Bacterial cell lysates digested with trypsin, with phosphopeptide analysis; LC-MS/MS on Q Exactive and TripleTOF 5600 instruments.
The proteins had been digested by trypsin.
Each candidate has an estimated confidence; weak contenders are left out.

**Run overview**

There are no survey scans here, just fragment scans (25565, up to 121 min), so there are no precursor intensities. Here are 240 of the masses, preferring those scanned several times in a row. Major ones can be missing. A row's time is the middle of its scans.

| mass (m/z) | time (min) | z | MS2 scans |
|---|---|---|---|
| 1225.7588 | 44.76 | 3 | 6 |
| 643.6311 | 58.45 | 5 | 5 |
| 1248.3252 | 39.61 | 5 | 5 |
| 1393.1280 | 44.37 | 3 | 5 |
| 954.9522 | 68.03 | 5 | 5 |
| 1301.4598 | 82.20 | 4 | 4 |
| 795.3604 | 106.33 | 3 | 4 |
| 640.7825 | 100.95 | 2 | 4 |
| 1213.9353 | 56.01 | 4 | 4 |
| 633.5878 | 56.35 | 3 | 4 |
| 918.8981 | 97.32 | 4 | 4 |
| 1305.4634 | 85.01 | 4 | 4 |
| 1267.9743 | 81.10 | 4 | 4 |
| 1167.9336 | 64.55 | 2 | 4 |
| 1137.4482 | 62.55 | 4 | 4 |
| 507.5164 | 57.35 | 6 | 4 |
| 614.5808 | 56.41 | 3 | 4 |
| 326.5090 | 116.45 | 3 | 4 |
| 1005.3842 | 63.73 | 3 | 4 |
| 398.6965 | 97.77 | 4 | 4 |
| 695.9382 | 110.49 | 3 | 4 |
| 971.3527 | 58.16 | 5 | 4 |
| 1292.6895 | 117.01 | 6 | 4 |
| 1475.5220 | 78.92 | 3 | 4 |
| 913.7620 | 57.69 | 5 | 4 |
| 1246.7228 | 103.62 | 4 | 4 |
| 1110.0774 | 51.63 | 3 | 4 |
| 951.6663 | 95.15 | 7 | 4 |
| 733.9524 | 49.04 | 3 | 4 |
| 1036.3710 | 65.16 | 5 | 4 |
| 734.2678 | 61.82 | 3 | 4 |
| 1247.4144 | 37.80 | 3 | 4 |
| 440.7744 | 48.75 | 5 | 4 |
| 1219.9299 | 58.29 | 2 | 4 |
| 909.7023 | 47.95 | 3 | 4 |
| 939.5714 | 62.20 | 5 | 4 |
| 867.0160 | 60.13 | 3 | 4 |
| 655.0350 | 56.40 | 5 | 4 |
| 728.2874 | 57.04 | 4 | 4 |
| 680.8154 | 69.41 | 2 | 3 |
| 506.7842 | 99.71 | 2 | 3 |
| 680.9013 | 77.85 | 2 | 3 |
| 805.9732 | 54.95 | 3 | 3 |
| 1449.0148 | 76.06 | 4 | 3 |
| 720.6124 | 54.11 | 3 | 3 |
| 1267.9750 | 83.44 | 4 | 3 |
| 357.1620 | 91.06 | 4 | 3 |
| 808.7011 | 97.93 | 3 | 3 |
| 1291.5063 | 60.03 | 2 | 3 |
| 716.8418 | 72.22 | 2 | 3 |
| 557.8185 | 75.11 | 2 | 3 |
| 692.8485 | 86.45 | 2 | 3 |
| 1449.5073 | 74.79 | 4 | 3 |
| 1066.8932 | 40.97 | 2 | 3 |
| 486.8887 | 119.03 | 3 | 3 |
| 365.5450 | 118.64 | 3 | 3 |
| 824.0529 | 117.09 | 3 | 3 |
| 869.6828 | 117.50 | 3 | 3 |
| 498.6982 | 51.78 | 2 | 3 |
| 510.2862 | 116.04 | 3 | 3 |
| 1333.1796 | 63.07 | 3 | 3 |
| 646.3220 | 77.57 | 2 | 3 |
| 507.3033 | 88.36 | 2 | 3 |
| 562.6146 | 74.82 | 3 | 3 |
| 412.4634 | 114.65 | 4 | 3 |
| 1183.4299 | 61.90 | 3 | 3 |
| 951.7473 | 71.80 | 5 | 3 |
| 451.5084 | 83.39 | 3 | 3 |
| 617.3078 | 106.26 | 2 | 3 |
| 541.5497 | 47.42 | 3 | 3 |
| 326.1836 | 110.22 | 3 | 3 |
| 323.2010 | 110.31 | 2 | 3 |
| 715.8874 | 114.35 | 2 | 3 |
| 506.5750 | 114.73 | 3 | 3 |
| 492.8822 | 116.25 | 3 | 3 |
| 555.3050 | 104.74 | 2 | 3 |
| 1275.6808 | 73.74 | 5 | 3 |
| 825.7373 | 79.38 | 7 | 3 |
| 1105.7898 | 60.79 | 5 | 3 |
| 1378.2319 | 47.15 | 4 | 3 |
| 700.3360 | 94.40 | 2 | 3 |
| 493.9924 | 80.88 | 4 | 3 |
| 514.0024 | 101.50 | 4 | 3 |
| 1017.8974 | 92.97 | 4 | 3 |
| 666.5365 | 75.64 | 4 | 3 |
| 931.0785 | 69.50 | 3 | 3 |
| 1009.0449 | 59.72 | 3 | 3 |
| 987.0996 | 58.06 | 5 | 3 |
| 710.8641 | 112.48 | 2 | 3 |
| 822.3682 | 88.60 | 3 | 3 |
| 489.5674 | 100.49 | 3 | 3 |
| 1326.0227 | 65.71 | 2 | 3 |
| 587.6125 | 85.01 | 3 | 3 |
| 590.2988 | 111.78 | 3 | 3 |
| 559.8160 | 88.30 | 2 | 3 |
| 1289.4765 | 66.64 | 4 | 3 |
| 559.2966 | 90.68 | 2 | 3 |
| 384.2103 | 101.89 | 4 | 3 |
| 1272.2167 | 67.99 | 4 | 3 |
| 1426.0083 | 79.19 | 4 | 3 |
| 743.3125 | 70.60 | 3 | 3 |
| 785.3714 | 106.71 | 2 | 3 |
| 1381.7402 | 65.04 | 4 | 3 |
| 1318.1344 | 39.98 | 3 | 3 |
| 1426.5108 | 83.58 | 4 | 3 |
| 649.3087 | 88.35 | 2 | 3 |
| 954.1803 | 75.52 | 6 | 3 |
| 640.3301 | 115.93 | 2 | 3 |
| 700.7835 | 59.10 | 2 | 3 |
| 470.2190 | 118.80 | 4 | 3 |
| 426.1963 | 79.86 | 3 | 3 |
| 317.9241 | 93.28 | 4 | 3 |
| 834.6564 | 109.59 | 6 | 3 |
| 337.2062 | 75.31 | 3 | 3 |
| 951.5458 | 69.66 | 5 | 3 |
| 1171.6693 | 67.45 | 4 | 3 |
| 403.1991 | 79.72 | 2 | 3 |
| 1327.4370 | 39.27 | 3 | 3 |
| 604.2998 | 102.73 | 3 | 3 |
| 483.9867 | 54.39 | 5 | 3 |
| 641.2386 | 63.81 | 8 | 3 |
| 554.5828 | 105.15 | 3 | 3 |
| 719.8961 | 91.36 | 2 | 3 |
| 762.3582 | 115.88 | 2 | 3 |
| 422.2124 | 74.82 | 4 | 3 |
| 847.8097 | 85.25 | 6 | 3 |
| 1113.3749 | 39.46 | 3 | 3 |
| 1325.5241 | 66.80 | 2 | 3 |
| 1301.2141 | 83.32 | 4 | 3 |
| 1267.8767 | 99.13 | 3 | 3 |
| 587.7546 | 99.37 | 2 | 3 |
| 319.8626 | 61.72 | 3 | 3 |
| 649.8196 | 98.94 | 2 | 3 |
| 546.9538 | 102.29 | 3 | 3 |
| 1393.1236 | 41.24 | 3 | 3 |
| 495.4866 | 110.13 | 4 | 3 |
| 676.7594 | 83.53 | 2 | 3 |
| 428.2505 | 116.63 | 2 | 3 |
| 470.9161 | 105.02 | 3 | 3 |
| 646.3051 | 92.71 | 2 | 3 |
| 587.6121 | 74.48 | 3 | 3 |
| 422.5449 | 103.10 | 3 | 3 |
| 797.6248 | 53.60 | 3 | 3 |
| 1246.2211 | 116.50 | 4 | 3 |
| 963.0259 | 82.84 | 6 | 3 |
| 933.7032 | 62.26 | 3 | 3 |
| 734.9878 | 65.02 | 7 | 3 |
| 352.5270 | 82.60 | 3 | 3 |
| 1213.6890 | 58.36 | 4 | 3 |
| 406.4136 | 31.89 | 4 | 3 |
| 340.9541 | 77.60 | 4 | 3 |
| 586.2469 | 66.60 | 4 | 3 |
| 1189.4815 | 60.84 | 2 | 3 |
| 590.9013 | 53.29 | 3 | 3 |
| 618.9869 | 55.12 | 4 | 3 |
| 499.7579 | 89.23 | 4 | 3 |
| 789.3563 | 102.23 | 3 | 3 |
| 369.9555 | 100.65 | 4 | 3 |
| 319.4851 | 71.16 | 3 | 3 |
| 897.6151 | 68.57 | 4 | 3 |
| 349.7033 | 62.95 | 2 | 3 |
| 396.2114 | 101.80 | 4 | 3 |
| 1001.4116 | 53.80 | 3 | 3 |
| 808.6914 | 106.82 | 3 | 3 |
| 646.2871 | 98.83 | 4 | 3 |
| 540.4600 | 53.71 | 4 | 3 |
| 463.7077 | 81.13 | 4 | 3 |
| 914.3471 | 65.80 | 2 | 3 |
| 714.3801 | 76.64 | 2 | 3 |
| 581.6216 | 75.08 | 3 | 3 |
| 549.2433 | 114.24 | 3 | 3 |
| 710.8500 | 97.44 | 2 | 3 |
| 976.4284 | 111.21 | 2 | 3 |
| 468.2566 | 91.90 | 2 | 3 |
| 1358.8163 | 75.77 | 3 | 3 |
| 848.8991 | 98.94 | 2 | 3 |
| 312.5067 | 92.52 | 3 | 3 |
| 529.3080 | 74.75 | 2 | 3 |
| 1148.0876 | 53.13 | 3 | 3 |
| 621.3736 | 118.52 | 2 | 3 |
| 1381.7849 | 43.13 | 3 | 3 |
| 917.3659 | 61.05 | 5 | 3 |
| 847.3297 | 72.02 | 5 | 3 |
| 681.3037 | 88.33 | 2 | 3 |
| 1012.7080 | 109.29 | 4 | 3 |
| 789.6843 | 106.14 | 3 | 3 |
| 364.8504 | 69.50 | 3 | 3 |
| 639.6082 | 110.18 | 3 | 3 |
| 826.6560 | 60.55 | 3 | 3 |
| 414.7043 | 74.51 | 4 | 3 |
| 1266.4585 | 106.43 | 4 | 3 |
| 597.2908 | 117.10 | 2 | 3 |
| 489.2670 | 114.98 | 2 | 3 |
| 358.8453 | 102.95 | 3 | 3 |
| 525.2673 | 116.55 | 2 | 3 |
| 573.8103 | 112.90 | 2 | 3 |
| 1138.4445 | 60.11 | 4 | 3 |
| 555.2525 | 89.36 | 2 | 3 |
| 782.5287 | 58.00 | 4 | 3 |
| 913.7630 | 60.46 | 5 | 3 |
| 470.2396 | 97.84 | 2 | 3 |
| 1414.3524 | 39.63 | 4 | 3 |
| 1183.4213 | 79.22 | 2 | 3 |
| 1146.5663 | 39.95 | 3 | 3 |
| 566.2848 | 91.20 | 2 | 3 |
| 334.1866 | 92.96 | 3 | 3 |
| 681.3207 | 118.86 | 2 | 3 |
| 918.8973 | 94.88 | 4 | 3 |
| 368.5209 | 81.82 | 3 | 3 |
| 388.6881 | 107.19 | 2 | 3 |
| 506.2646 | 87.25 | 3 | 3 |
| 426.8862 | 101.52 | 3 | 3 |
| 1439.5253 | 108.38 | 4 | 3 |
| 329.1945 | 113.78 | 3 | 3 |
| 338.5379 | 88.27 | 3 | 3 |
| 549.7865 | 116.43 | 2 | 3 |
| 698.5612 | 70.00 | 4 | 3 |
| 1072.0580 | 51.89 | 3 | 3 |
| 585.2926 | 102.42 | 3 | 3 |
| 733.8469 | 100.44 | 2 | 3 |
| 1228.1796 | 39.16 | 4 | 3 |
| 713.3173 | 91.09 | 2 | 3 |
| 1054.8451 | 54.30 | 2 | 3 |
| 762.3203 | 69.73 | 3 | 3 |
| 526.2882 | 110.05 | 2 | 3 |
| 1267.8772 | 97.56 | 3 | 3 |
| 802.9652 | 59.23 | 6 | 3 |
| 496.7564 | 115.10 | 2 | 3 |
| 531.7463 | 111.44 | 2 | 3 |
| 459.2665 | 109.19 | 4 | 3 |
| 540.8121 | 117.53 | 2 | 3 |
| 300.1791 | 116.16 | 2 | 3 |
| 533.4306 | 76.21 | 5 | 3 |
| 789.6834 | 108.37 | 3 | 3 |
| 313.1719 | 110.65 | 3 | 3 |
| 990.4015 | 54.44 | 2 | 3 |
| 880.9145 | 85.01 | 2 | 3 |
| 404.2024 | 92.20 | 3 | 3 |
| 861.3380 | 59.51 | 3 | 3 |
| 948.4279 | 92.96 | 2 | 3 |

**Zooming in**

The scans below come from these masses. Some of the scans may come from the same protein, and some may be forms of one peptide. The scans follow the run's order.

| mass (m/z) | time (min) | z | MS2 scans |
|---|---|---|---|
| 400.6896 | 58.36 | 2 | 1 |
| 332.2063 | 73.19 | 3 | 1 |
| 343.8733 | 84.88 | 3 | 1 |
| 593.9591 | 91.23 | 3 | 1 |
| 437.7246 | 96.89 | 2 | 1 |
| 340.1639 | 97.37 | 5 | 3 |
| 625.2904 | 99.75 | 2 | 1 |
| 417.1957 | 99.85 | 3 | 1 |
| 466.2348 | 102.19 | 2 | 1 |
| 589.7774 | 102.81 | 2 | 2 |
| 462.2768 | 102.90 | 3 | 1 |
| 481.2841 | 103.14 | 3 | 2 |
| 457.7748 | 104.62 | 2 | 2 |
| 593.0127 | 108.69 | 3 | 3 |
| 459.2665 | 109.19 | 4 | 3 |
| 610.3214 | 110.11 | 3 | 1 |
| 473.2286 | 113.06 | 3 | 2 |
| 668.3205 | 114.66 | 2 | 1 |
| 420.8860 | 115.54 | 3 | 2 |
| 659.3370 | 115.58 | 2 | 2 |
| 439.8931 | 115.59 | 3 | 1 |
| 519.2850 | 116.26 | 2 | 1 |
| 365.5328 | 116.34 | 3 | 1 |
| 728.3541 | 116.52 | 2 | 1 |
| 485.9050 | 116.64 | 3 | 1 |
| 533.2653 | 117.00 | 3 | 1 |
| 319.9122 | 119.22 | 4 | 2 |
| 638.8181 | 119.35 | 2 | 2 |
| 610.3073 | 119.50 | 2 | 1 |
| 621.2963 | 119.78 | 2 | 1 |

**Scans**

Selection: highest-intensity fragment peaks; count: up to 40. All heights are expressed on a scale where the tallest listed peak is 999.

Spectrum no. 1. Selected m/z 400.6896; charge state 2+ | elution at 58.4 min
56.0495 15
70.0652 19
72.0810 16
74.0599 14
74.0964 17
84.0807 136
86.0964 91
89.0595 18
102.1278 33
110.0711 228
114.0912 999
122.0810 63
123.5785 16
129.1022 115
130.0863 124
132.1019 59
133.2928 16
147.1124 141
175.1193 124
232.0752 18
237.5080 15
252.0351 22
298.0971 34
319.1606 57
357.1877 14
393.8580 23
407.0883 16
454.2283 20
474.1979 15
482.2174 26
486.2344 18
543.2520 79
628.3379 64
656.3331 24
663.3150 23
Possible peptides:
- HC[+57.0215]AIGDK [uncertain]
Fragment matches: immonium K-NH3 84.0807 | immonium L/I 86.0964 | immonium H 110.0711 | y(1)-H2O 129.1022 | y(1)-NH3 130.0863 | y(1) 147.1124 | b(2) 298.0971 | y(3) 319.1606 | b(4) 482.2174 | y(6) 663.3150

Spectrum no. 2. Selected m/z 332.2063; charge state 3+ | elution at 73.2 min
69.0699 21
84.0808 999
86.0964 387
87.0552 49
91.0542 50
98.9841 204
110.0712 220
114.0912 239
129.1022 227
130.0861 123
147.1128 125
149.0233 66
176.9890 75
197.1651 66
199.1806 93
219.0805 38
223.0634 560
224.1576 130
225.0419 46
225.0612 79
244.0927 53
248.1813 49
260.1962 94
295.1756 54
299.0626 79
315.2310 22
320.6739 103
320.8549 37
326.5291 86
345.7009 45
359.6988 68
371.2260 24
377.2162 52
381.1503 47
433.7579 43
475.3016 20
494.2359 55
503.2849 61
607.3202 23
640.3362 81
Possible peptides:
- KIIHNEIK [secure]
Fragment matches: immonium K-NH3 84.0808 | immonium L/I 86.0964 | immonium N 87.0552 | immonium H 110.0712 | y(1)-H2O 129.1022 | y(1)-NH3 130.0861 | y(1) 147.1128 | y(2) 260.1962 | b(5)-NH3(2+) 295.1756 | y(5)(2+) 320.6739 | p-NH3(3+) 326.5291 | b(6)-NH3(2+) 359.6988 | y(3)-H2O 371.2260 | y(6)(2+) 377.2162 | internal-HNE 381.1503 | y(7)(2+) 433.7579 | b(4)-NH3 475.3016 | internal-IHNE 494.2359 | y(4) 503.2849 | y(5) 640.3362

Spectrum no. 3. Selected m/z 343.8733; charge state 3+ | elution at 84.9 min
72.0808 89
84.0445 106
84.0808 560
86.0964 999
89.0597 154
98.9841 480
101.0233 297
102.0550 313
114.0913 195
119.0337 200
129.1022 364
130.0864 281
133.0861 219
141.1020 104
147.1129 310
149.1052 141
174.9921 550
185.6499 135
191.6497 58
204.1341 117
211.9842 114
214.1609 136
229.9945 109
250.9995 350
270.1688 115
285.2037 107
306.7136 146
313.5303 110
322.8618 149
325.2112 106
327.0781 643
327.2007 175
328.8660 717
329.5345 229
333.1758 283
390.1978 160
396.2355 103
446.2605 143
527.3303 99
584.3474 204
Possible peptides:
- RKLE[+57.0215]LGEK [uncertain]
- RKLELGE[+57.0215]K [outside chance]
- RK[+57.0215]LELGEK [outside chance]
Fragment matches for the first candidate: immonium E-H2O 84.0445 | immonium K-NH3 84.0808 | immonium L/I 86.0964 | immonium E 102.0550 | y(1)-H2O 129.1022 | y(1)-NH3 130.0864 | y(1) 147.1129 | b(2) 285.2037 | y(3) 333.1758 | y(4) 446.2605 | b(4) 584.3474

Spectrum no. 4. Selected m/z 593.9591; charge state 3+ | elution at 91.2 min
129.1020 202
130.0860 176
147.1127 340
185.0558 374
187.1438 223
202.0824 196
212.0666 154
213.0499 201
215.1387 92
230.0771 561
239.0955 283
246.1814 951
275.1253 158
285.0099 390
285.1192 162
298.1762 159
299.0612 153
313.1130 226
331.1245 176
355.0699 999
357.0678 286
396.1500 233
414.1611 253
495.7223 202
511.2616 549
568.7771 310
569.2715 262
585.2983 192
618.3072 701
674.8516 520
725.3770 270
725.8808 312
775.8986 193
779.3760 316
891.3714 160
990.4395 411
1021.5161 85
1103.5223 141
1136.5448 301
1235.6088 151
Possible peptides:
- DNTTIVDGK[+57.0215]GHSHDVK [uncertain]
- DNTTIVDGKGH[+57.0215]SHDVK [outside chance]
Fragment matches for the first candidate: y(1)-H2O 129.1020 | y(1)-NH3 130.0860 | y(1) 147.1127 | internal-TI-CO 187.1438 | a(2) 202.0824 | b(2)-H2O 212.0666 | b(2)-NH3 213.0499 | internal-TI 215.1387 | b(2) 230.0771 | y(2) 246.1814 | b(3)-H2O 313.1130 | b(3) 331.1245 | b(4)-H2O 414.1611 | y(9)(2+) 511.2616 | y(10)(2+) 568.7771 | y(5) 585.2983 | y(11)(2+) 618.3072 | y(12)(2+) 674.8516 | y(13)(2+) 725.3770 | y(13)(2+) 13C 725.8808 | y(14)(2+) 775.8986 | y(7) 779.3760 | y(9) 1021.5161 | y(10) 1136.5448 | y(11) 1235.6088

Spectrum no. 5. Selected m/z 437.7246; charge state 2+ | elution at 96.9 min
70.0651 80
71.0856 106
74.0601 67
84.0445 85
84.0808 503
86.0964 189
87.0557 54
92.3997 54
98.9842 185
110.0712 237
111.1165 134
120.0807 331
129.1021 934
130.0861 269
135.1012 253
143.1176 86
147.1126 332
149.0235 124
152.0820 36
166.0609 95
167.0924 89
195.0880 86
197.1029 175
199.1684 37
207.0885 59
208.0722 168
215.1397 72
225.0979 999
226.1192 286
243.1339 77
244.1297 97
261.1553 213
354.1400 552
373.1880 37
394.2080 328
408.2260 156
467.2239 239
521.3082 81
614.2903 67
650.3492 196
Possible peptides:
- SHEIFNK [secure]
Fragment matches: immonium E-H2O 84.0445 | immonium K-NH3 84.0808 | immonium L/I 86.0964 | immonium N 87.0557 | immonium H 110.0712 | immonium F 120.0807 | y(1)-H2O 129.1021 | y(1)-NH3 130.0861 | y(1) 147.1126 | a(2) 197.1029 | b(2)-H2O 207.0885 | internal-EI-CO 215.1397 | b(2) 225.0979 | internal-EI 243.1339 | y(2)-NH3 244.1297 | y(2) 261.1553 | b(3) 354.1400 | y(6)(2+) 394.2080 | y(3) 408.2260 | b(4) 467.2239 | y(4) 521.3082 | b(5) 614.2903 | y(5) 650.3492

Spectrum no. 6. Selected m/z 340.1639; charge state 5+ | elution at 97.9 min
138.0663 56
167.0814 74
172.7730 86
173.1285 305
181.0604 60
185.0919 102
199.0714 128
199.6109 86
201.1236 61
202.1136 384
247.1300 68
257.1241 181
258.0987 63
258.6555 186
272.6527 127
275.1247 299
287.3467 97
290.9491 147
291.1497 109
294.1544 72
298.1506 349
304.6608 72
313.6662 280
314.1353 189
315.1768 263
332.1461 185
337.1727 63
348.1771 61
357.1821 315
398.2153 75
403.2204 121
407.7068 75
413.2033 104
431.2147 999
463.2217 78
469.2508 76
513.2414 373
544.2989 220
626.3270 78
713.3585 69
Possible peptides: no reliable match

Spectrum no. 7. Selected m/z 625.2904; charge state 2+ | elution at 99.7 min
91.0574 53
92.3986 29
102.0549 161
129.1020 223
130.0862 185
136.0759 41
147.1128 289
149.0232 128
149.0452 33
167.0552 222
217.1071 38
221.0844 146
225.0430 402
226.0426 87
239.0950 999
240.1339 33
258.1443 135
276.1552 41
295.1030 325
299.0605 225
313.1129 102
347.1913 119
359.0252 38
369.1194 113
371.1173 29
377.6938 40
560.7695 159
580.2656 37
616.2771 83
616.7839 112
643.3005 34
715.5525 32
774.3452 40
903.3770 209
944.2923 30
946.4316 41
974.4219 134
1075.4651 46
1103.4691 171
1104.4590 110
Possible peptides:
- EVREEMEAEK [secure]
Fragment matches: a(1) 102.0549 | y(1)-H2O 129.1020 | y(1)-NH3 130.0862 | y(1) 147.1128 | y(2)-H2O 258.1443 | y(2) 276.1552 | y(3) 347.1913 | y(9)(2+) 560.7695 | p-H2O(2+) 616.2771 | p-NH3(2+) 616.7839 | b(5) 643.3005 | b(6) 774.3452 | b(7) 903.3770 | a(8) 946.4316 | b(8) 974.4219 | a(9) 1075.4651 | b(9) 1103.4691

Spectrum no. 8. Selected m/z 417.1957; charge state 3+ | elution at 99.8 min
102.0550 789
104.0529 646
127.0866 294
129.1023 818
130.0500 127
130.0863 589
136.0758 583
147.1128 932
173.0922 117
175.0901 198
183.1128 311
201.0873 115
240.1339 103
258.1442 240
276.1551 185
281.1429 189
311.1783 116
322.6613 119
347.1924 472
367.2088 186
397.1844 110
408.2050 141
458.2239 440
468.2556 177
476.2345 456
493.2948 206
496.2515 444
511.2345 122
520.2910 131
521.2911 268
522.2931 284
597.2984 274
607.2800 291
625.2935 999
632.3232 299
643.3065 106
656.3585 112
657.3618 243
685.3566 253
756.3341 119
The same neutral mass as scan 7, at another charge and at about the same time. The peaks in common include that scan's b(5), y(1), y(2) and y(3).
Possible peptides:
- EVREEMEAEK [secure]
Fragment matches: a(1) 102.0550 | immonium M 104.0529 | y(1)-H2O 129.1023 | y(1)-NH3 130.0863 | y(1) 147.1128 | internal-EA-CO 173.0922 | internal-EA 201.0873 | y(2)-H2O 258.1442 | y(2) 276.1551 | y(3) 347.1924 | b(3)-H2O 367.2088 | y(4)-H2O 458.2239 | y(4) 476.2345 | b(4)-H2O 496.2515 | y(8)(2+) 511.2345 | y(5) 607.2800 | b(5)-H2O 625.2935 | b(5) 643.3065 | b(6)-H2O 756.3341

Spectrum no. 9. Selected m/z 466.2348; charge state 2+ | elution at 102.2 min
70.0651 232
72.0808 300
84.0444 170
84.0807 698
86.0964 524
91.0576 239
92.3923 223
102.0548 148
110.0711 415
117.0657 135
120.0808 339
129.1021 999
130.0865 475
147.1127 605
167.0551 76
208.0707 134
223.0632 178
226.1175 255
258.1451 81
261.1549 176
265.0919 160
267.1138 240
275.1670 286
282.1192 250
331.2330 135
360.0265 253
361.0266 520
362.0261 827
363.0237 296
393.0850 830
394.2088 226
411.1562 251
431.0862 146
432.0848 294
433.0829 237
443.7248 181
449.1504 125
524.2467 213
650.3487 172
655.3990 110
Relative to scan 5, the neutral mass is about 57.02 Da heavier. Recurring here: scan 5's y(1), y(2), y(5) and y(6)(2+). Shifted by that mass: that scan's b(2) to 282.1192, b(4) to 524.2467.
Possible peptides:
- [+57.0215]-SHEIFNK [favoured]
- SH[+57.0215]EIFNK [outside chance]
Fragment matches for the first candidate: immonium E-H2O 84.0444 | immonium K-NH3 84.0807 | immonium L/I 86.0964 | immonium E 102.0548 | immonium H 110.0711 | a(1) 117.0657 | immonium F 120.0808 | y(1)-H2O 129.1021 | y(1)-NH3 130.0865 | y(1) 147.1127 | y(2) 261.1549 | b(2) 282.1192 | y(6)(2+) 394.2088 | b(4) 524.2467 | y(5) 650.3487

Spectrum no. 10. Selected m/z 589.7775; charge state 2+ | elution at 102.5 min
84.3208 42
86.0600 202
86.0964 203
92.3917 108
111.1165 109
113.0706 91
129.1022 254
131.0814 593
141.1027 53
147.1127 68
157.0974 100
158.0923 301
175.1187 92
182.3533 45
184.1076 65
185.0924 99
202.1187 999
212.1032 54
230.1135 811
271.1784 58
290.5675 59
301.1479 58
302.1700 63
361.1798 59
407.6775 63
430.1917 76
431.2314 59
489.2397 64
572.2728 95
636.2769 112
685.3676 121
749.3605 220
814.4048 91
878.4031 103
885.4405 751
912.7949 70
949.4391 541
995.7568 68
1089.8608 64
Possible peptides:
- [+57.0215]-TAAELM[+15.9949]QEGR [favoured]
Fragment matches: immonium L/I 86.0964 | a(1) 131.0814 | y(1)-NH3 158.0923 | y(1) 175.1187 | a(2) 202.1187 | b(2)-H2O 212.1032 | b(2) 230.1135 | b(3) 301.1479 | y(3) 361.1798 | b(4) 430.1917 | y(4) 489.2397 | y(5) 636.2769 | y(6) 749.3605 | y(7)-CH4SO 814.4048 | y(7) 878.4031 | y(8)-CH4SO 885.4405 | y(8) 949.4391

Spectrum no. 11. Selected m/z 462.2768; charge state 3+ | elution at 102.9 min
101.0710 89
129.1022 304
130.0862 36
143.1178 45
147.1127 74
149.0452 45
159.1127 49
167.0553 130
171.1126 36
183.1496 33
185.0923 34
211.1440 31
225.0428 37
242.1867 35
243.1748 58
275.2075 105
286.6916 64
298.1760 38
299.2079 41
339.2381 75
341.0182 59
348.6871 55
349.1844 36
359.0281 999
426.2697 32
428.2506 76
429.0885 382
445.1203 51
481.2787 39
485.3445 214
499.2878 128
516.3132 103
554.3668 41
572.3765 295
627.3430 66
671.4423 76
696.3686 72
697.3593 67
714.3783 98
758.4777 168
Possible peptides:
- KAVEAQSVSPLKK [secure]
Fragment matches: immonium Q 101.0710 | y(1)-H2O 129.1022 | y(1)-NH3 130.0862 | internal-AV-CO 143.1178 | y(1) 147.1127 | internal-AV 171.1126 | internal-PL-CO 183.1496 | internal-SP 185.0923 | internal-PL 211.1440 | internal-LK 242.1867 | y(4)(2+) 243.1748 | y(2) 275.2075 | y(5)(2+) 286.6916 | internal-SPL 298.1760 | b(3) 299.2079 | internal-PLK 339.2381 | b(7)-H2O(2+) 348.6871 | internal-SPLK 426.2697 | b(4) 428.2506 | b(5)-H2O 481.2787 | y(4) 485.3445 | b(5) 499.2878 | y(5)-H2O 554.3668 | y(5) 572.3765 | b(6) 627.3430 | y(6) 671.4423 | b(7)-H2O 696.3686 | b(7) 714.3783 | y(7) 758.4777

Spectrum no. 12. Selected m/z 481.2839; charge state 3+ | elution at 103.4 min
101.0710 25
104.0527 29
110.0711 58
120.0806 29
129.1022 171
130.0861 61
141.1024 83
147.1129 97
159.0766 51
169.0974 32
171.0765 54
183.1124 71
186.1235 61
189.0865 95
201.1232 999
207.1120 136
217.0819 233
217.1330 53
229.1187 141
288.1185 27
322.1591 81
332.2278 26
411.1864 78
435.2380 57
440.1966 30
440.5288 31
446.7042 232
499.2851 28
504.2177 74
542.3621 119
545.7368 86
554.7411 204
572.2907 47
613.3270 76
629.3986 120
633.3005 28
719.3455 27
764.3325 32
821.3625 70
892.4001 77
Possible peptides:
- KAVEAQSVSPLK[+57.0215]K [uncertain]
Fragment matches: immonium Q 101.0710 | y(1)-H2O 129.1022 | y(1)-NH3 130.0861 | b(3)-H2O(2+) 141.1024 | y(1) 147.1129 | b(2)-NH3 183.1124 | y(2) 332.2278 | b(5) 499.2851 | y(4) 542.3621 | y(5) 629.3986

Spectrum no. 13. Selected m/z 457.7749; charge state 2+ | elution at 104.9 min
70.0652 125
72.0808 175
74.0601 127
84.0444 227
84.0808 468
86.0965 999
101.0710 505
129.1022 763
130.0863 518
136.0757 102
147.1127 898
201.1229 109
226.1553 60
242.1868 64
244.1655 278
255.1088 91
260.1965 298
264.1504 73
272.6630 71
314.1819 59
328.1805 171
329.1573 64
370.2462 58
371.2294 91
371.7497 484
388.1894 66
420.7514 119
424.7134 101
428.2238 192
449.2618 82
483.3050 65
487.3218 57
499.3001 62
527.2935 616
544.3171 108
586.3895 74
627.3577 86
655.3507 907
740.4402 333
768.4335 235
Possible peptides:
- [+57.0215]-DRVVQIK [favoured]
- D[+57.0215]RVVQIK [outside chance]
Fragment matches for the first candidate: immonium V 72.0808 | immonium Q-NH3 84.0444 | immonium K-NH3 84.0808 | immonium L/I 86.0965 | immonium Q 101.0710 | y(1)-H2O 129.1022 | y(1)-NH3 130.0863 | y(1) 147.1127 | y(2)-H2O 242.1868 | y(4)(2+) 244.1655 | y(2) 260.1965 | b(4)(2+) 264.1504 | b(5)(2+) 328.1805 | b(2) 329.1573 | y(3)-H2O 370.2462 | y(3)-NH3 371.2294 | y(6)(2+) 371.7497 | b(3) 428.2238 | p-NH3(2+) 449.2618 | internal-RVVQ 483.3050 | y(4) 487.3218 | a(4) 499.3001 | b(4) 527.2935 | y(5) 586.3895 | a(5) 627.3577 | b(5) 655.3507 | a(6) 740.4402 | b(6) 768.4335

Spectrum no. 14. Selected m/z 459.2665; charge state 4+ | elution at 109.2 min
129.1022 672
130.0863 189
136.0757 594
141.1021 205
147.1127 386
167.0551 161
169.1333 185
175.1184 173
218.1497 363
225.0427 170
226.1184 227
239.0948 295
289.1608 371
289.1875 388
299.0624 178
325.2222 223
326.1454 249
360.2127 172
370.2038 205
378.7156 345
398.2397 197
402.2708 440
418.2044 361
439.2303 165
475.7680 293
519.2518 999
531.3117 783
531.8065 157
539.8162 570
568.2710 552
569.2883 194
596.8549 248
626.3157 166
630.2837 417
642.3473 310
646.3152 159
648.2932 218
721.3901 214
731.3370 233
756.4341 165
Possible peptides:
- KPVKPVK[+57.0215]EDPQELAAK [outside chance]
- KPVK[+57.0215]PVKEDPQELAAK [outside chance]
- KPVKPVKE[+57.0215]DPQELAAK [outside chance]
- [+57.0215]-KPVKPVKEDPQELAAK [outside chance]
Fragment matches for the first candidate: y(1)-H2O 129.1022 | y(1)-NH3 130.0863 | y(1) 147.1127 | y(2) 218.1497 | y(3) 289.1875 | b(3) 325.2222 | b(9)(3+) 360.2127 | y(7)-NH3(2+) 370.2038 | y(7)(2+) 378.7156 | y(4) 402.2708 | y(5) 531.3117 | b(9)(2+) 539.8162 | internal-PVK[+57.0215]ED 626.3157 | y(6)-NH3 642.3473

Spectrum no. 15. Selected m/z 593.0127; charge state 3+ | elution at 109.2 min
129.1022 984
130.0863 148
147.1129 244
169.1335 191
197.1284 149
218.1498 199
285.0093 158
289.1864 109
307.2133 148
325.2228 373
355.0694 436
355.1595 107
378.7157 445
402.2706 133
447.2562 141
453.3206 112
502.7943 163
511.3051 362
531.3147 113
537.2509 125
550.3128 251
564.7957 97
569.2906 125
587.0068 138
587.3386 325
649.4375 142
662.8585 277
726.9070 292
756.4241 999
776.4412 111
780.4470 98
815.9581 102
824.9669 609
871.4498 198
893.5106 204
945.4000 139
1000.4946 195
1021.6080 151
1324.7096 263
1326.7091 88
Possible peptides:
- KPVKPVKEDPQELAAK [secure]
Fragment matches: y(1)-H2O 129.1022 | y(1)-NH3 130.0863 | y(1) 147.1129 | internal-PV-CO 169.1335 | internal-PV 197.1284 | y(2) 218.1498 | y(3) 289.1864 | b(3)-H2O 307.2133 | b(3) 325.2228 | internal-PQE 355.1595 | y(7)(2+) 378.7157 | y(4) 402.2706 | b(4) 453.3206 | b(9)-NH3(2+) 502.7943 | b(9)(2+) 511.3051 | y(5) 531.3147 | y(15)(3+) 550.3128 | y(10)(2+) 564.7957 | internal-PVKED 569.2906 | p-H2O(3+) 587.0068 | p-NH3(3+) 587.3386 | b(6) 649.4375 | y(12)(2+) 662.8585 | y(13)(2+) 726.9070 | y(7) 756.4241 | y(14)(2+) 776.4412 | b(14)(2+) 780.4470 | b(15)(2+) 815.9581 | y(15)(2+) 824.9669 | y(8) 871.4498 | y(9) 1000.4946 | b(9) 1021.6080 | y(12) 1324.7096

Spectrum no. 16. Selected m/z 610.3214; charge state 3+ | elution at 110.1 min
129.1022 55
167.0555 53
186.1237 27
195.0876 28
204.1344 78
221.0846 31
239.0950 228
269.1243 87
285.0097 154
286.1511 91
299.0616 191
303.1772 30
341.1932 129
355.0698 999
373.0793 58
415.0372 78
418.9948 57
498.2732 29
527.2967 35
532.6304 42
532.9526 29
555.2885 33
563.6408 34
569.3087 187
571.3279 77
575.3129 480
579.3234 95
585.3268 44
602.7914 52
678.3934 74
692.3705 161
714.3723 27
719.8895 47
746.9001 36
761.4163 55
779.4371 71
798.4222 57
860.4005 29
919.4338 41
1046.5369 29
Possible peptides: no reliable match

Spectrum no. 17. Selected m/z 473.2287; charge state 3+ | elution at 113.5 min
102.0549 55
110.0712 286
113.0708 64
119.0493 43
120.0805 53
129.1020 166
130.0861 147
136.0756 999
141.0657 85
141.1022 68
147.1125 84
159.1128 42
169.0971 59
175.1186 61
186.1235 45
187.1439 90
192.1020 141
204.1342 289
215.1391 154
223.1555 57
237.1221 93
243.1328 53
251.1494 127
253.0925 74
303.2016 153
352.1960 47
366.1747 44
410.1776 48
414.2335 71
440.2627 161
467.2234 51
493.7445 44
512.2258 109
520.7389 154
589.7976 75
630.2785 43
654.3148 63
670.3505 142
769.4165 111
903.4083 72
Possible peptides: not identified

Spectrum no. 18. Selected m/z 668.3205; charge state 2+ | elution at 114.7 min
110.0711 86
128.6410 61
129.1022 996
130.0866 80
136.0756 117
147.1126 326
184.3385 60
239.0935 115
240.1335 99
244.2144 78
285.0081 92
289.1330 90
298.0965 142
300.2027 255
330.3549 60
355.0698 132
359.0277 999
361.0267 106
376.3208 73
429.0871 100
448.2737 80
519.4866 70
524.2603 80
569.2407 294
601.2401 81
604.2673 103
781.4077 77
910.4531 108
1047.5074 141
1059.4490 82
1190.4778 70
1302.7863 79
Possible peptides:
- KC[+57.0215]HEAFDSTLK [probable]
Fragment matches: immonium H 110.0711 | y(1)-H2O 129.1022 | y(1)-NH3 130.0866 | y(1) 147.1126 | b(2) 289.1330 | y(4) 448.2737 | y(9)(2+) 524.2603 | y(10)(2+) 604.2673 | y(7) 781.4077 | y(8) 910.4531 | y(9) 1047.5074

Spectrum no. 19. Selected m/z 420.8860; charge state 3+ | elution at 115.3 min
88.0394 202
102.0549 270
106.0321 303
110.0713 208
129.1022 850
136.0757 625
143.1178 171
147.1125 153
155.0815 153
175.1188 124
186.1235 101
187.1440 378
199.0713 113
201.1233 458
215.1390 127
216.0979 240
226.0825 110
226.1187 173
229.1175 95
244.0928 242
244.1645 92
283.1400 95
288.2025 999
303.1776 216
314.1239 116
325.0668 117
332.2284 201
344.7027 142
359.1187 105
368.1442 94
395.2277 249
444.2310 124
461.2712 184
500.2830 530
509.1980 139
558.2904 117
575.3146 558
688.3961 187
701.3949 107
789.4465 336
Possible peptides:
- NEDITINEGKK [secure]
Fragment matches: immonium D 88.0394 | immonium E 102.0549 | y(1)-H2O 129.1022 | y(1) 147.1125 | a(2) 216.0979 | b(2)-H2O 226.0825 | b(2) 244.0928 | y(3) 332.2284 | y(6)(2+) 344.7027 | b(3) 359.1187 | y(7)(2+) 395.2277 | y(4) 461.2712 | y(5)-NH3 558.2904 | y(5) 575.3146 | y(6) 688.3961 | y(7) 789.4465

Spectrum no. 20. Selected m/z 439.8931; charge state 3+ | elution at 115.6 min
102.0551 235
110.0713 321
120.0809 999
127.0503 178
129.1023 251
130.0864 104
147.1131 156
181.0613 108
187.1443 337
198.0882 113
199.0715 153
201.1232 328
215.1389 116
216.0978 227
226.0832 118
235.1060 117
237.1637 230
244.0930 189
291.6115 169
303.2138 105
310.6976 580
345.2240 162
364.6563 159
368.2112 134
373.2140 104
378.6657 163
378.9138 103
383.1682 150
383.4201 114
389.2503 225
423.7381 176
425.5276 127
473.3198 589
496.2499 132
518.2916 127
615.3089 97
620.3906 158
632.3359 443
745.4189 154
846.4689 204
Relative to scan 19, this peptide measures about 57.02 Da heavier. Shared peaks include scan 19's b(2) and y(1). Shifted by that mass, divided by the ion's charge: scan 19's y(3) to 389.2503, y(4) to 518.2916, y(5) to 632.3359, y(6) to 745.4189, y(6)(2+) to 373.2140.
Possible peptides:
- NEDITINEGK[+57.0215]K [favoured]
Fragment matches: immonium E 102.0551 | y(1)-H2O 129.1023 | y(1)-NH3 130.0864 | y(1) 147.1131 | a(2) 216.0978 | b(2)-H2O 226.0832 | b(2) 244.0930 | y(6)(2+) 373.2140 | y(3) 389.2503 | y(7)(2+) 423.7381 | y(4) 518.2916 | y(5)-NH3 615.3089 | y(5) 632.3359 | y(6) 745.4189 | y(7) 846.4689

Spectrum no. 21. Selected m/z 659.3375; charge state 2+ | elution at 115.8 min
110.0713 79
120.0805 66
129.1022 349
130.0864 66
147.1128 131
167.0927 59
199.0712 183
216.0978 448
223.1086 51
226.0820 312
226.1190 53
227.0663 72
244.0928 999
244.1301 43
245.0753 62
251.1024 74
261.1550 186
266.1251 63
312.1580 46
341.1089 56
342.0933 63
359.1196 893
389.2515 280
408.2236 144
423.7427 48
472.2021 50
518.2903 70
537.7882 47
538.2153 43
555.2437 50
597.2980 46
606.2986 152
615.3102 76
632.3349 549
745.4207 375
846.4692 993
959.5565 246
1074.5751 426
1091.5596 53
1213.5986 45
Compared with scan 19, this peptide measures about 57.02 Da heavier. Shared peaks include that scan's b(2), b(3) and y(1). Moved by the same mass: scan 19's y(3) to 389.2515, y(4) to 518.2903, y(5) to 632.3349, y(6) to 745.4207, y(7) to 846.4692.
Possible peptides:
- NEDITINEGK[+57.0215]K [favoured]
Fragment matches: y(1)-H2O 129.1022 | y(1)-NH3 130.0864 | y(1) 147.1128 | a(2) 216.0978 | b(2)-H2O 226.0820 | b(2)-NH3 227.0663 | b(2) 244.0928 | internal-ED 245.0753 | b(3)-H2O 341.1089 | b(3)-NH3 342.0933 | b(3) 359.1196 | y(3) 389.2515 | y(7)(2+) 423.7427 | b(4) 472.2021 | y(4) 518.2903 | y(9)(2+) 537.7882 | b(5)-H2O 555.2437 | y(5)-NH3 615.3102 | y(5) 632.3349 | y(6) 745.4207 | y(7) 846.4692 | y(8) 959.5565 | y(9) 1074.5751

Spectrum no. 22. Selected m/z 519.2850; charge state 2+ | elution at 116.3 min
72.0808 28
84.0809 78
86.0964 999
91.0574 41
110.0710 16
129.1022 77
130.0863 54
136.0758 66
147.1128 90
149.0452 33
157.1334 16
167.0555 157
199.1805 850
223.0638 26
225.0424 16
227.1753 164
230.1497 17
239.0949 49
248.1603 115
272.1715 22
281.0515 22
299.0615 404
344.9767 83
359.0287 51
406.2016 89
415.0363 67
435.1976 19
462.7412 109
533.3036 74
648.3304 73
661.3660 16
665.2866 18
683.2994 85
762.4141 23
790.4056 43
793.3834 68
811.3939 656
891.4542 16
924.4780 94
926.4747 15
Possible peptides:
- LIYDRETK [secure]
Fragment matches: immonium K-NH3 84.0809 | immonium L/I 86.0964 | y(1)-H2O 129.1022 | y(1)-NH3 130.0863 | immonium Y 136.0758 | y(1) 147.1128 | a(2) 199.1805 | b(2) 227.1753 | y(2)-H2O 230.1497 | y(2) 248.1603 | y(6)(2+) 406.2016 | internal-YDR 435.1976 | y(7)(2+) 462.7412 | y(4) 533.3036 | y(5) 648.3304 | b(5) 661.3660 | a(6) 762.4141 | b(6) 790.4056 | y(6)-H2O 793.3834 | y(6) 811.3939 | b(7) 891.4542 | y(7) 924.4780

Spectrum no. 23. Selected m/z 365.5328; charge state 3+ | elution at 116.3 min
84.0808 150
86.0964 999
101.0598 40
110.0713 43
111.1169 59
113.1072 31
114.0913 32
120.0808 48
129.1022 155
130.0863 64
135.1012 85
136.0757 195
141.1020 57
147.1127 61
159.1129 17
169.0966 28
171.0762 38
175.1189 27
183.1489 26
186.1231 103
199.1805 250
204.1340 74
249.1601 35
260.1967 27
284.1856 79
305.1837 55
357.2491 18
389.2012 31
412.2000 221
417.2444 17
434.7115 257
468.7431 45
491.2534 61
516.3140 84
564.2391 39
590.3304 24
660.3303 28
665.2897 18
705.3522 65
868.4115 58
Against scan 22, the neutral mass is about 57.02 Da heavier. The peaks in common include scan 22's y(1). Shifted by that mass, divided by the ion's charge: scan 22's y(4) to 590.3304, y(5) to 705.3522, y(6) to 868.4115, y(6)(2+) to 434.7115, y(7)(2+) to 491.2534.
Possible peptides:
- LIYDRE[+57.0215]TK [uncertain]
- LIYD[+57.0215]RETK [outside chance]
Fragment matches for the first candidate: immonium K-NH3 84.0808 | immonium L/I 86.0964 | y(1)-H2O 129.1022 | y(1)-NH3 130.0863 | immonium Y 136.0757 | y(1) 147.1127 | a(2) 199.1805 | y(6)(2+) 434.7115 | y(7)(2+) 491.2534 | y(4) 590.3304 | y(5) 705.3522 | y(6) 868.4115

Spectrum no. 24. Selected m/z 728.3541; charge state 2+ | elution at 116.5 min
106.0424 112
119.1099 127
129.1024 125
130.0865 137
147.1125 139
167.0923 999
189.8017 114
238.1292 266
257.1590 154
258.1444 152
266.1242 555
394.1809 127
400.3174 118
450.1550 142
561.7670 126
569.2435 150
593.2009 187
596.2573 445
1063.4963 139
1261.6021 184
Possible peptides:
- [+57.0215]-HAQMALEQSQQK [outside chance]
- H[+57.0215]AQMALEQSQQK [outside chance]
Fragment matches for the first candidate: y(1)-H2O 129.1024 | y(1)-NH3 130.0865 | y(1) 147.1125 | a(1) 167.0923 | a(2) 238.1292 | y(2)-H2O 257.1590 | y(2)-NH3 258.1444 | b(2) 266.1242 | b(3) 394.1809 | b(5) 596.2573 | y(11) 1261.6021

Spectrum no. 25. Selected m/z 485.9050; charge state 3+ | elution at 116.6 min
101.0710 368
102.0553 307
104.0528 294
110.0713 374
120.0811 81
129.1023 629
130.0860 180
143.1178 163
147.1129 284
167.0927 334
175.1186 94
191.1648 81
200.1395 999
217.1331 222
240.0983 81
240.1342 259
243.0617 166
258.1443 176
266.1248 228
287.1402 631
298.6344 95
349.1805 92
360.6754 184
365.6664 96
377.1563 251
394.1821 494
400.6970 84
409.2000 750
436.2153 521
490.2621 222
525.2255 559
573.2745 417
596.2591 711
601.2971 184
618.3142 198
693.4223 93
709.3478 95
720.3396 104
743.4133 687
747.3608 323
Possible peptides:
- [+57.0215]-HAQMALEQSQQK [uncertain]
- H[+57.0215]AQMALEQSQQK [outside chance]
Fragment matches for the first candidate: immonium Q 101.0710 | immonium E 102.0553 | immonium M 104.0528 | immonium H 110.0713 | y(1)-H2O 129.1023 | y(1)-NH3 130.0860 | y(1) 147.1129 | a(1) 167.0927 | y(2)-NH3 258.1443 | b(2) 266.1248 | b(5)(2+) 298.6344 | y(6)-NH3(2+) 365.6664 | b(3)-NH3 377.1563 | b(3) 394.1821 | y(4) 490.2621 | b(4) 525.2255 | b(5) 596.2591 | y(5)-NH3 601.2971 | y(5) 618.3142 | b(6) 709.3478 | y(6) 747.3608

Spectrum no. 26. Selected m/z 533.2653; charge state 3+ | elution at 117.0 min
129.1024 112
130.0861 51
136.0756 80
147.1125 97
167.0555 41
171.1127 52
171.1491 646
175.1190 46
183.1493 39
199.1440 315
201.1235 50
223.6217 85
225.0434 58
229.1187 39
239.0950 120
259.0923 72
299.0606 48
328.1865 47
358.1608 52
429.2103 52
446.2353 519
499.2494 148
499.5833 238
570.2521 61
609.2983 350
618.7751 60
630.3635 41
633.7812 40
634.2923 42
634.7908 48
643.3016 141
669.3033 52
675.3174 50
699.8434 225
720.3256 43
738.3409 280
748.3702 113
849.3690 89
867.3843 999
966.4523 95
Possible peptides:
- TPLENHRC[+57.0215]EEALK as its M+1 isotope [secure]
Fragment matches: y(1)-H2O 129.1024 | y(1)-NH3 130.0861 | y(1) 147.1125 | a(2) 171.1127 | y(12)(3+) 499.2494 | y(12)(3+) 13C 499.5833 | b(10)(2+) 633.7812 | y(10)-H2O(2+) 634.2923 | y(10)-NH3(2+) 634.7908 | y(10)(2+) 643.3016 | b(11)(2+) 669.3033 | y(11)(2+) 699.8434 | y(12)(2+) 748.3702

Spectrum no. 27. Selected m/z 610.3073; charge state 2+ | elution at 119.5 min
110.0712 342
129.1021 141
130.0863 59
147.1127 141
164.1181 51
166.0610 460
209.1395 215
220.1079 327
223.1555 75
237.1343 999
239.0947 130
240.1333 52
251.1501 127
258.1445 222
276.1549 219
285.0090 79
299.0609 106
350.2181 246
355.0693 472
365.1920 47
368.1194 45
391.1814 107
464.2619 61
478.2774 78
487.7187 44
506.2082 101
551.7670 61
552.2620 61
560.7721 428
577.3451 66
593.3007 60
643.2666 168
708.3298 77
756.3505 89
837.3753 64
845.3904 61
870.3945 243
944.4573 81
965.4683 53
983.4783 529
Possible peptides:
- VHLNLHDDEK [secure]
Fragment matches: immonium H 110.0712 | y(1)-H2O 129.1021 | y(1)-NH3 130.0863 | y(1) 147.1127 | a(2) 209.1395 | internal-HL-CO 223.1555 | b(2) 237.1343 | internal-HL 251.1501 | y(2)-H2O 258.1445 | y(2) 276.1549 | b(3) 350.2181 | internal-HLN 365.1920 | internal-HDD 368.1194 | y(3) 391.1814 | b(4) 464.2619 | internal-HLNL 478.2774 | y(4) 506.2082 | y(9)-H2O(2+) 551.7670 | y(9)-NH3(2+) 552.2620 | y(9)(2+) 560.7721 | b(5) 577.3451 | y(5) 643.2666 | y(6) 756.3505 | y(7) 870.3945 | b(8) 944.4573 | y(8)-H2O 965.4683 | y(8) 983.4783

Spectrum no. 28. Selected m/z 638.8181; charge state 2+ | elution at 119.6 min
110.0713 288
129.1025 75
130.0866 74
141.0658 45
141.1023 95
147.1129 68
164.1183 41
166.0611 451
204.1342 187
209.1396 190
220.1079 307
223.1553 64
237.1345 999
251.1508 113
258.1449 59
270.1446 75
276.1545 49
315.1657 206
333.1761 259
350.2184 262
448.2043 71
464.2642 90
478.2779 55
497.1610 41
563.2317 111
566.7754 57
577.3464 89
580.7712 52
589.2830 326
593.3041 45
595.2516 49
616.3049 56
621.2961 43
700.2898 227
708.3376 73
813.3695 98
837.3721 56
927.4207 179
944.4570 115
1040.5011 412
Against scan 27, this peptide measures about 57.02 Da heavier. Shared peaks include scan 27's b(2), b(3), b(4), b(5), b(8) and y(1). Moved by the same mass: scan 27's y(2) to 333.1761, y(3) to 448.2043, y(4) to 563.2317, y(5) to 700.2898, y(6) to 813.3695.
Possible peptides:
- VHLNLHDDE[+57.0215]K [favoured]
Fragment matches: immonium H 110.0713 | y(1)-H2O 129.1025 | y(1)-NH3 130.0866 | y(1) 147.1129 | a(2) 209.1396 | internal-HL-CO 223.1553 | b(2) 237.1345 | internal-HL 251.1508 | y(2)-H2O 315.1657 | y(2) 333.1761 | b(3) 350.2184 | y(3) 448.2043 | b(4) 464.2642 | internal-HLNL 478.2779 | y(4) 563.2317 | b(5) 577.3464 | y(9)-NH3(2+) 580.7712 | y(9)(2+) 589.2830 | y(5) 700.2898 | y(6) 813.3695 | y(7) 927.4207 | b(8) 944.4570 | y(8) 1040.5011

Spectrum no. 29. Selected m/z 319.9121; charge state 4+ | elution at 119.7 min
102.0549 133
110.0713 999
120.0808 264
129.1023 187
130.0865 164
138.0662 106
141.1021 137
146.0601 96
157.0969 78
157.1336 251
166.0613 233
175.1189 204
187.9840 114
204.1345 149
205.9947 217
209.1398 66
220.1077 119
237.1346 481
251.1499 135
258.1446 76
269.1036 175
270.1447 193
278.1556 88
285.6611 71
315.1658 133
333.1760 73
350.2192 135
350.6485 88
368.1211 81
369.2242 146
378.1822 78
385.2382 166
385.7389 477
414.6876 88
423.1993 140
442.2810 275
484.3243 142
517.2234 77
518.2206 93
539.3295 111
Possible peptides:
- VHLNLHDDE[+57.0215]K [outside chance]
- VHLNLH[+57.0215]DDEK [outside chance]
Fragment matches for the first candidate: immonium H 110.0713 | y(1)-H2O 129.1023 | y(1)-NH3 130.0865 | a(2) 209.1398 | b(2) 237.1346 | y(2)-H2O 315.1658 | y(2) 333.1760 | b(3) 350.2192 | y(5)(2+) 350.6485 | internal-HDD 368.1211

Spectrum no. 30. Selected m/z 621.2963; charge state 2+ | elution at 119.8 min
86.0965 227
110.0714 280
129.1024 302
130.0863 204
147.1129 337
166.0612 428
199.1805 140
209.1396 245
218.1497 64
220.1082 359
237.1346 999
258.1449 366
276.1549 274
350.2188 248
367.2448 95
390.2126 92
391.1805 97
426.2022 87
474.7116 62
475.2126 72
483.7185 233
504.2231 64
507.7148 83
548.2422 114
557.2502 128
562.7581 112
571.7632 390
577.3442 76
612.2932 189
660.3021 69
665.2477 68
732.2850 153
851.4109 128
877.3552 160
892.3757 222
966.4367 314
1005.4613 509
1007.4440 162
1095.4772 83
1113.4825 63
Against scan 27, this peptide measures about 21.98 Da heavier. Shared peaks include scan 27's b(2), b(3), b(5), y(1), y(2) and y(3). Shifted by that mass, divided by the ion's charge: that scan's b(8) to 966.4367, y(5) to 665.2477, y(7) to 892.3757, y(8) to 1005.4613, y(9)(2+) to 571.7632.
Possible peptides:
- VHLNLHDDEK plus a sodium ion in place of a proton (+21.982 Da), site not determined [probable]
Fragment matches: immonium L/I 86.0965 | immonium H 110.0714 | y(1)-H2O 129.1024 | y(1)-NH3 130.0863 | y(1) 147.1129 | a(2) 209.1396 | b(2) 237.1346 | y(2)-H2O 258.1449 | y(2) 276.1549 | b(3) 350.2188 | y(3) 391.1805 | b(7)(2+) 426.2022 | b(8)-H2O(2+) 474.7116 | b(8)-NH3(2+) 475.2126 | b(8)(2+) 483.7185 | b(9)(2+) 548.2422 | y(9)-H2O(2+) 562.7581 | y(9)(2+) 571.7632 | b(5) 577.3442 | p-H2O(2+) 612.2932 | y(5) 665.2477 | b(7) 851.4109 | y(7) 892.3757 | b(8) 966.4367 | y(8) 1005.4613 | b(9) 1095.4772

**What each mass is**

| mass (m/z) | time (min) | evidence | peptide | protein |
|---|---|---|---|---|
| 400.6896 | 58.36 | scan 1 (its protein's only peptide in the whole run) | HC[+57.0215]AIGDK (only a guess) | glmM, if the peptide is right (rests on one peptide) |
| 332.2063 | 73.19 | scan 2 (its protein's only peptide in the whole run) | KIIHNEIK | Chaperone protein ClpB (A0AB37V0S0) (rests on one peptide) |
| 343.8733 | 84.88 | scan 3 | RKLE[+57.0215]LGEK (only a guess) | mqo, if the peptide is right |
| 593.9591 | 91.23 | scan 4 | DNTTIVDGK[+57.0215]GHSHDVK (only a guess) | groEL, if the peptide is right |
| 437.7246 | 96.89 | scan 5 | SHEIFNK | leuS |
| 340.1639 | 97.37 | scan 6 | not assigned | - |
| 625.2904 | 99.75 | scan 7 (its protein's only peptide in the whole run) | EVREEMEAEK | Nitrogen fixation protein NifU (A0A7K1NYC8) (rests on one peptide) |
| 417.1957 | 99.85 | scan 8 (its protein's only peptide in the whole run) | EVREEMEAEK | Nitrogen fixation protein NifU (A0A7K1NYC8) (rests on one peptide) |
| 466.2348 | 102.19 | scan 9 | [+57.0215]-SHEIFNK (site uncertain) | leuS |
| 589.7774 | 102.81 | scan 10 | [+57.0215]-TAAELM[+15.9949]QEGR (uncertain) | ureA, if the peptide is right |
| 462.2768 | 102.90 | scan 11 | KAVEAQSVSPLKK | Uncharacterized protein (A0A1A9HA58) |
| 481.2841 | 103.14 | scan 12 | KAVEAQSVSPLK[+57.0215]K (only a guess) | Uncharacterized protein (A0A1A9HA58), if the peptide is right |
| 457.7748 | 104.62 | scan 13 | [+57.0215]-DRVVQIK (site uncertain) | a variant or close relative of groEL |
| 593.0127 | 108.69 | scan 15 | KPVKPVKEDPQELAAK | PDZ domain-containing protein (A0A7K1NZ75) |
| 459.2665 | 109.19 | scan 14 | KPVKPVK[+57.0215]EDPQELAAK (only a guess) | PDZ domain-containing protein (A0A7K1NZ75), if the peptide is right |
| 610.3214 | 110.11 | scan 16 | not assigned | - |
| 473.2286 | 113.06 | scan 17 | not assigned | - |
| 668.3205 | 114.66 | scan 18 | KC[+57.0215]HEAFDSTLK | Uncharacterized protein (A0AB73RHY1) |
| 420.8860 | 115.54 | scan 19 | NEDITINEGKK | ureA |
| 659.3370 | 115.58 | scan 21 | NEDITINEGK[+57.0215]K (uncertain) | ureA, if the peptide is right |
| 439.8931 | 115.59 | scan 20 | NEDITINEGK[+57.0215]K (uncertain) | ureA, if the peptide is right |
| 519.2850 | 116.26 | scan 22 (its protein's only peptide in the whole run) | LIYDRETK | RNA-binding protein (A0A083YF93) (rests on one peptide) |
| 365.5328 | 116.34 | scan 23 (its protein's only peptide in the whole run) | LIYDRE[+57.0215]TK (uncertain) | RNA-binding protein (A0A083YF93), if the peptide is right (rests on one peptide) |
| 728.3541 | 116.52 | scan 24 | [+57.0215]-HAQMALEQSQQK (only a guess) | Uncharacterized protein (A0AB73RHY1), if the peptide is right |
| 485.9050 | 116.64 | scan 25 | [+57.0215]-HAQMALEQSQQK (uncertain) | Uncharacterized protein (A0AB73RHY1), if the peptide is right |
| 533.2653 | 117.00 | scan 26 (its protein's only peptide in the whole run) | TPLENHRC[+57.0215]EEALK as its M+1 isotope | Flagellar protein (A0A2T6V8B6) (rests on one peptide) |
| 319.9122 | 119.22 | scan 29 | VHLNLHDDE[+57.0215]K (only a guess) | groEL, if the peptide is right |
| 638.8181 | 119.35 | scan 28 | VHLNLHDDE[+57.0215]K (uncertain) | groEL, if the peptide is right |
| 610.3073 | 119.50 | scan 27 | VHLNLHDDEK | groEL |
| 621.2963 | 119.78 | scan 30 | VHLNLHDDEK with a sodium ion in place of a proton (+21.982 Da); the site is not settled | groEL |

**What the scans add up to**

- Scans 13, 27 and 30: 2 peptides of Chaperonin GroEL (groEL, P42383) or of its close relatives. Scans 4, 28 and 29 may belong here too.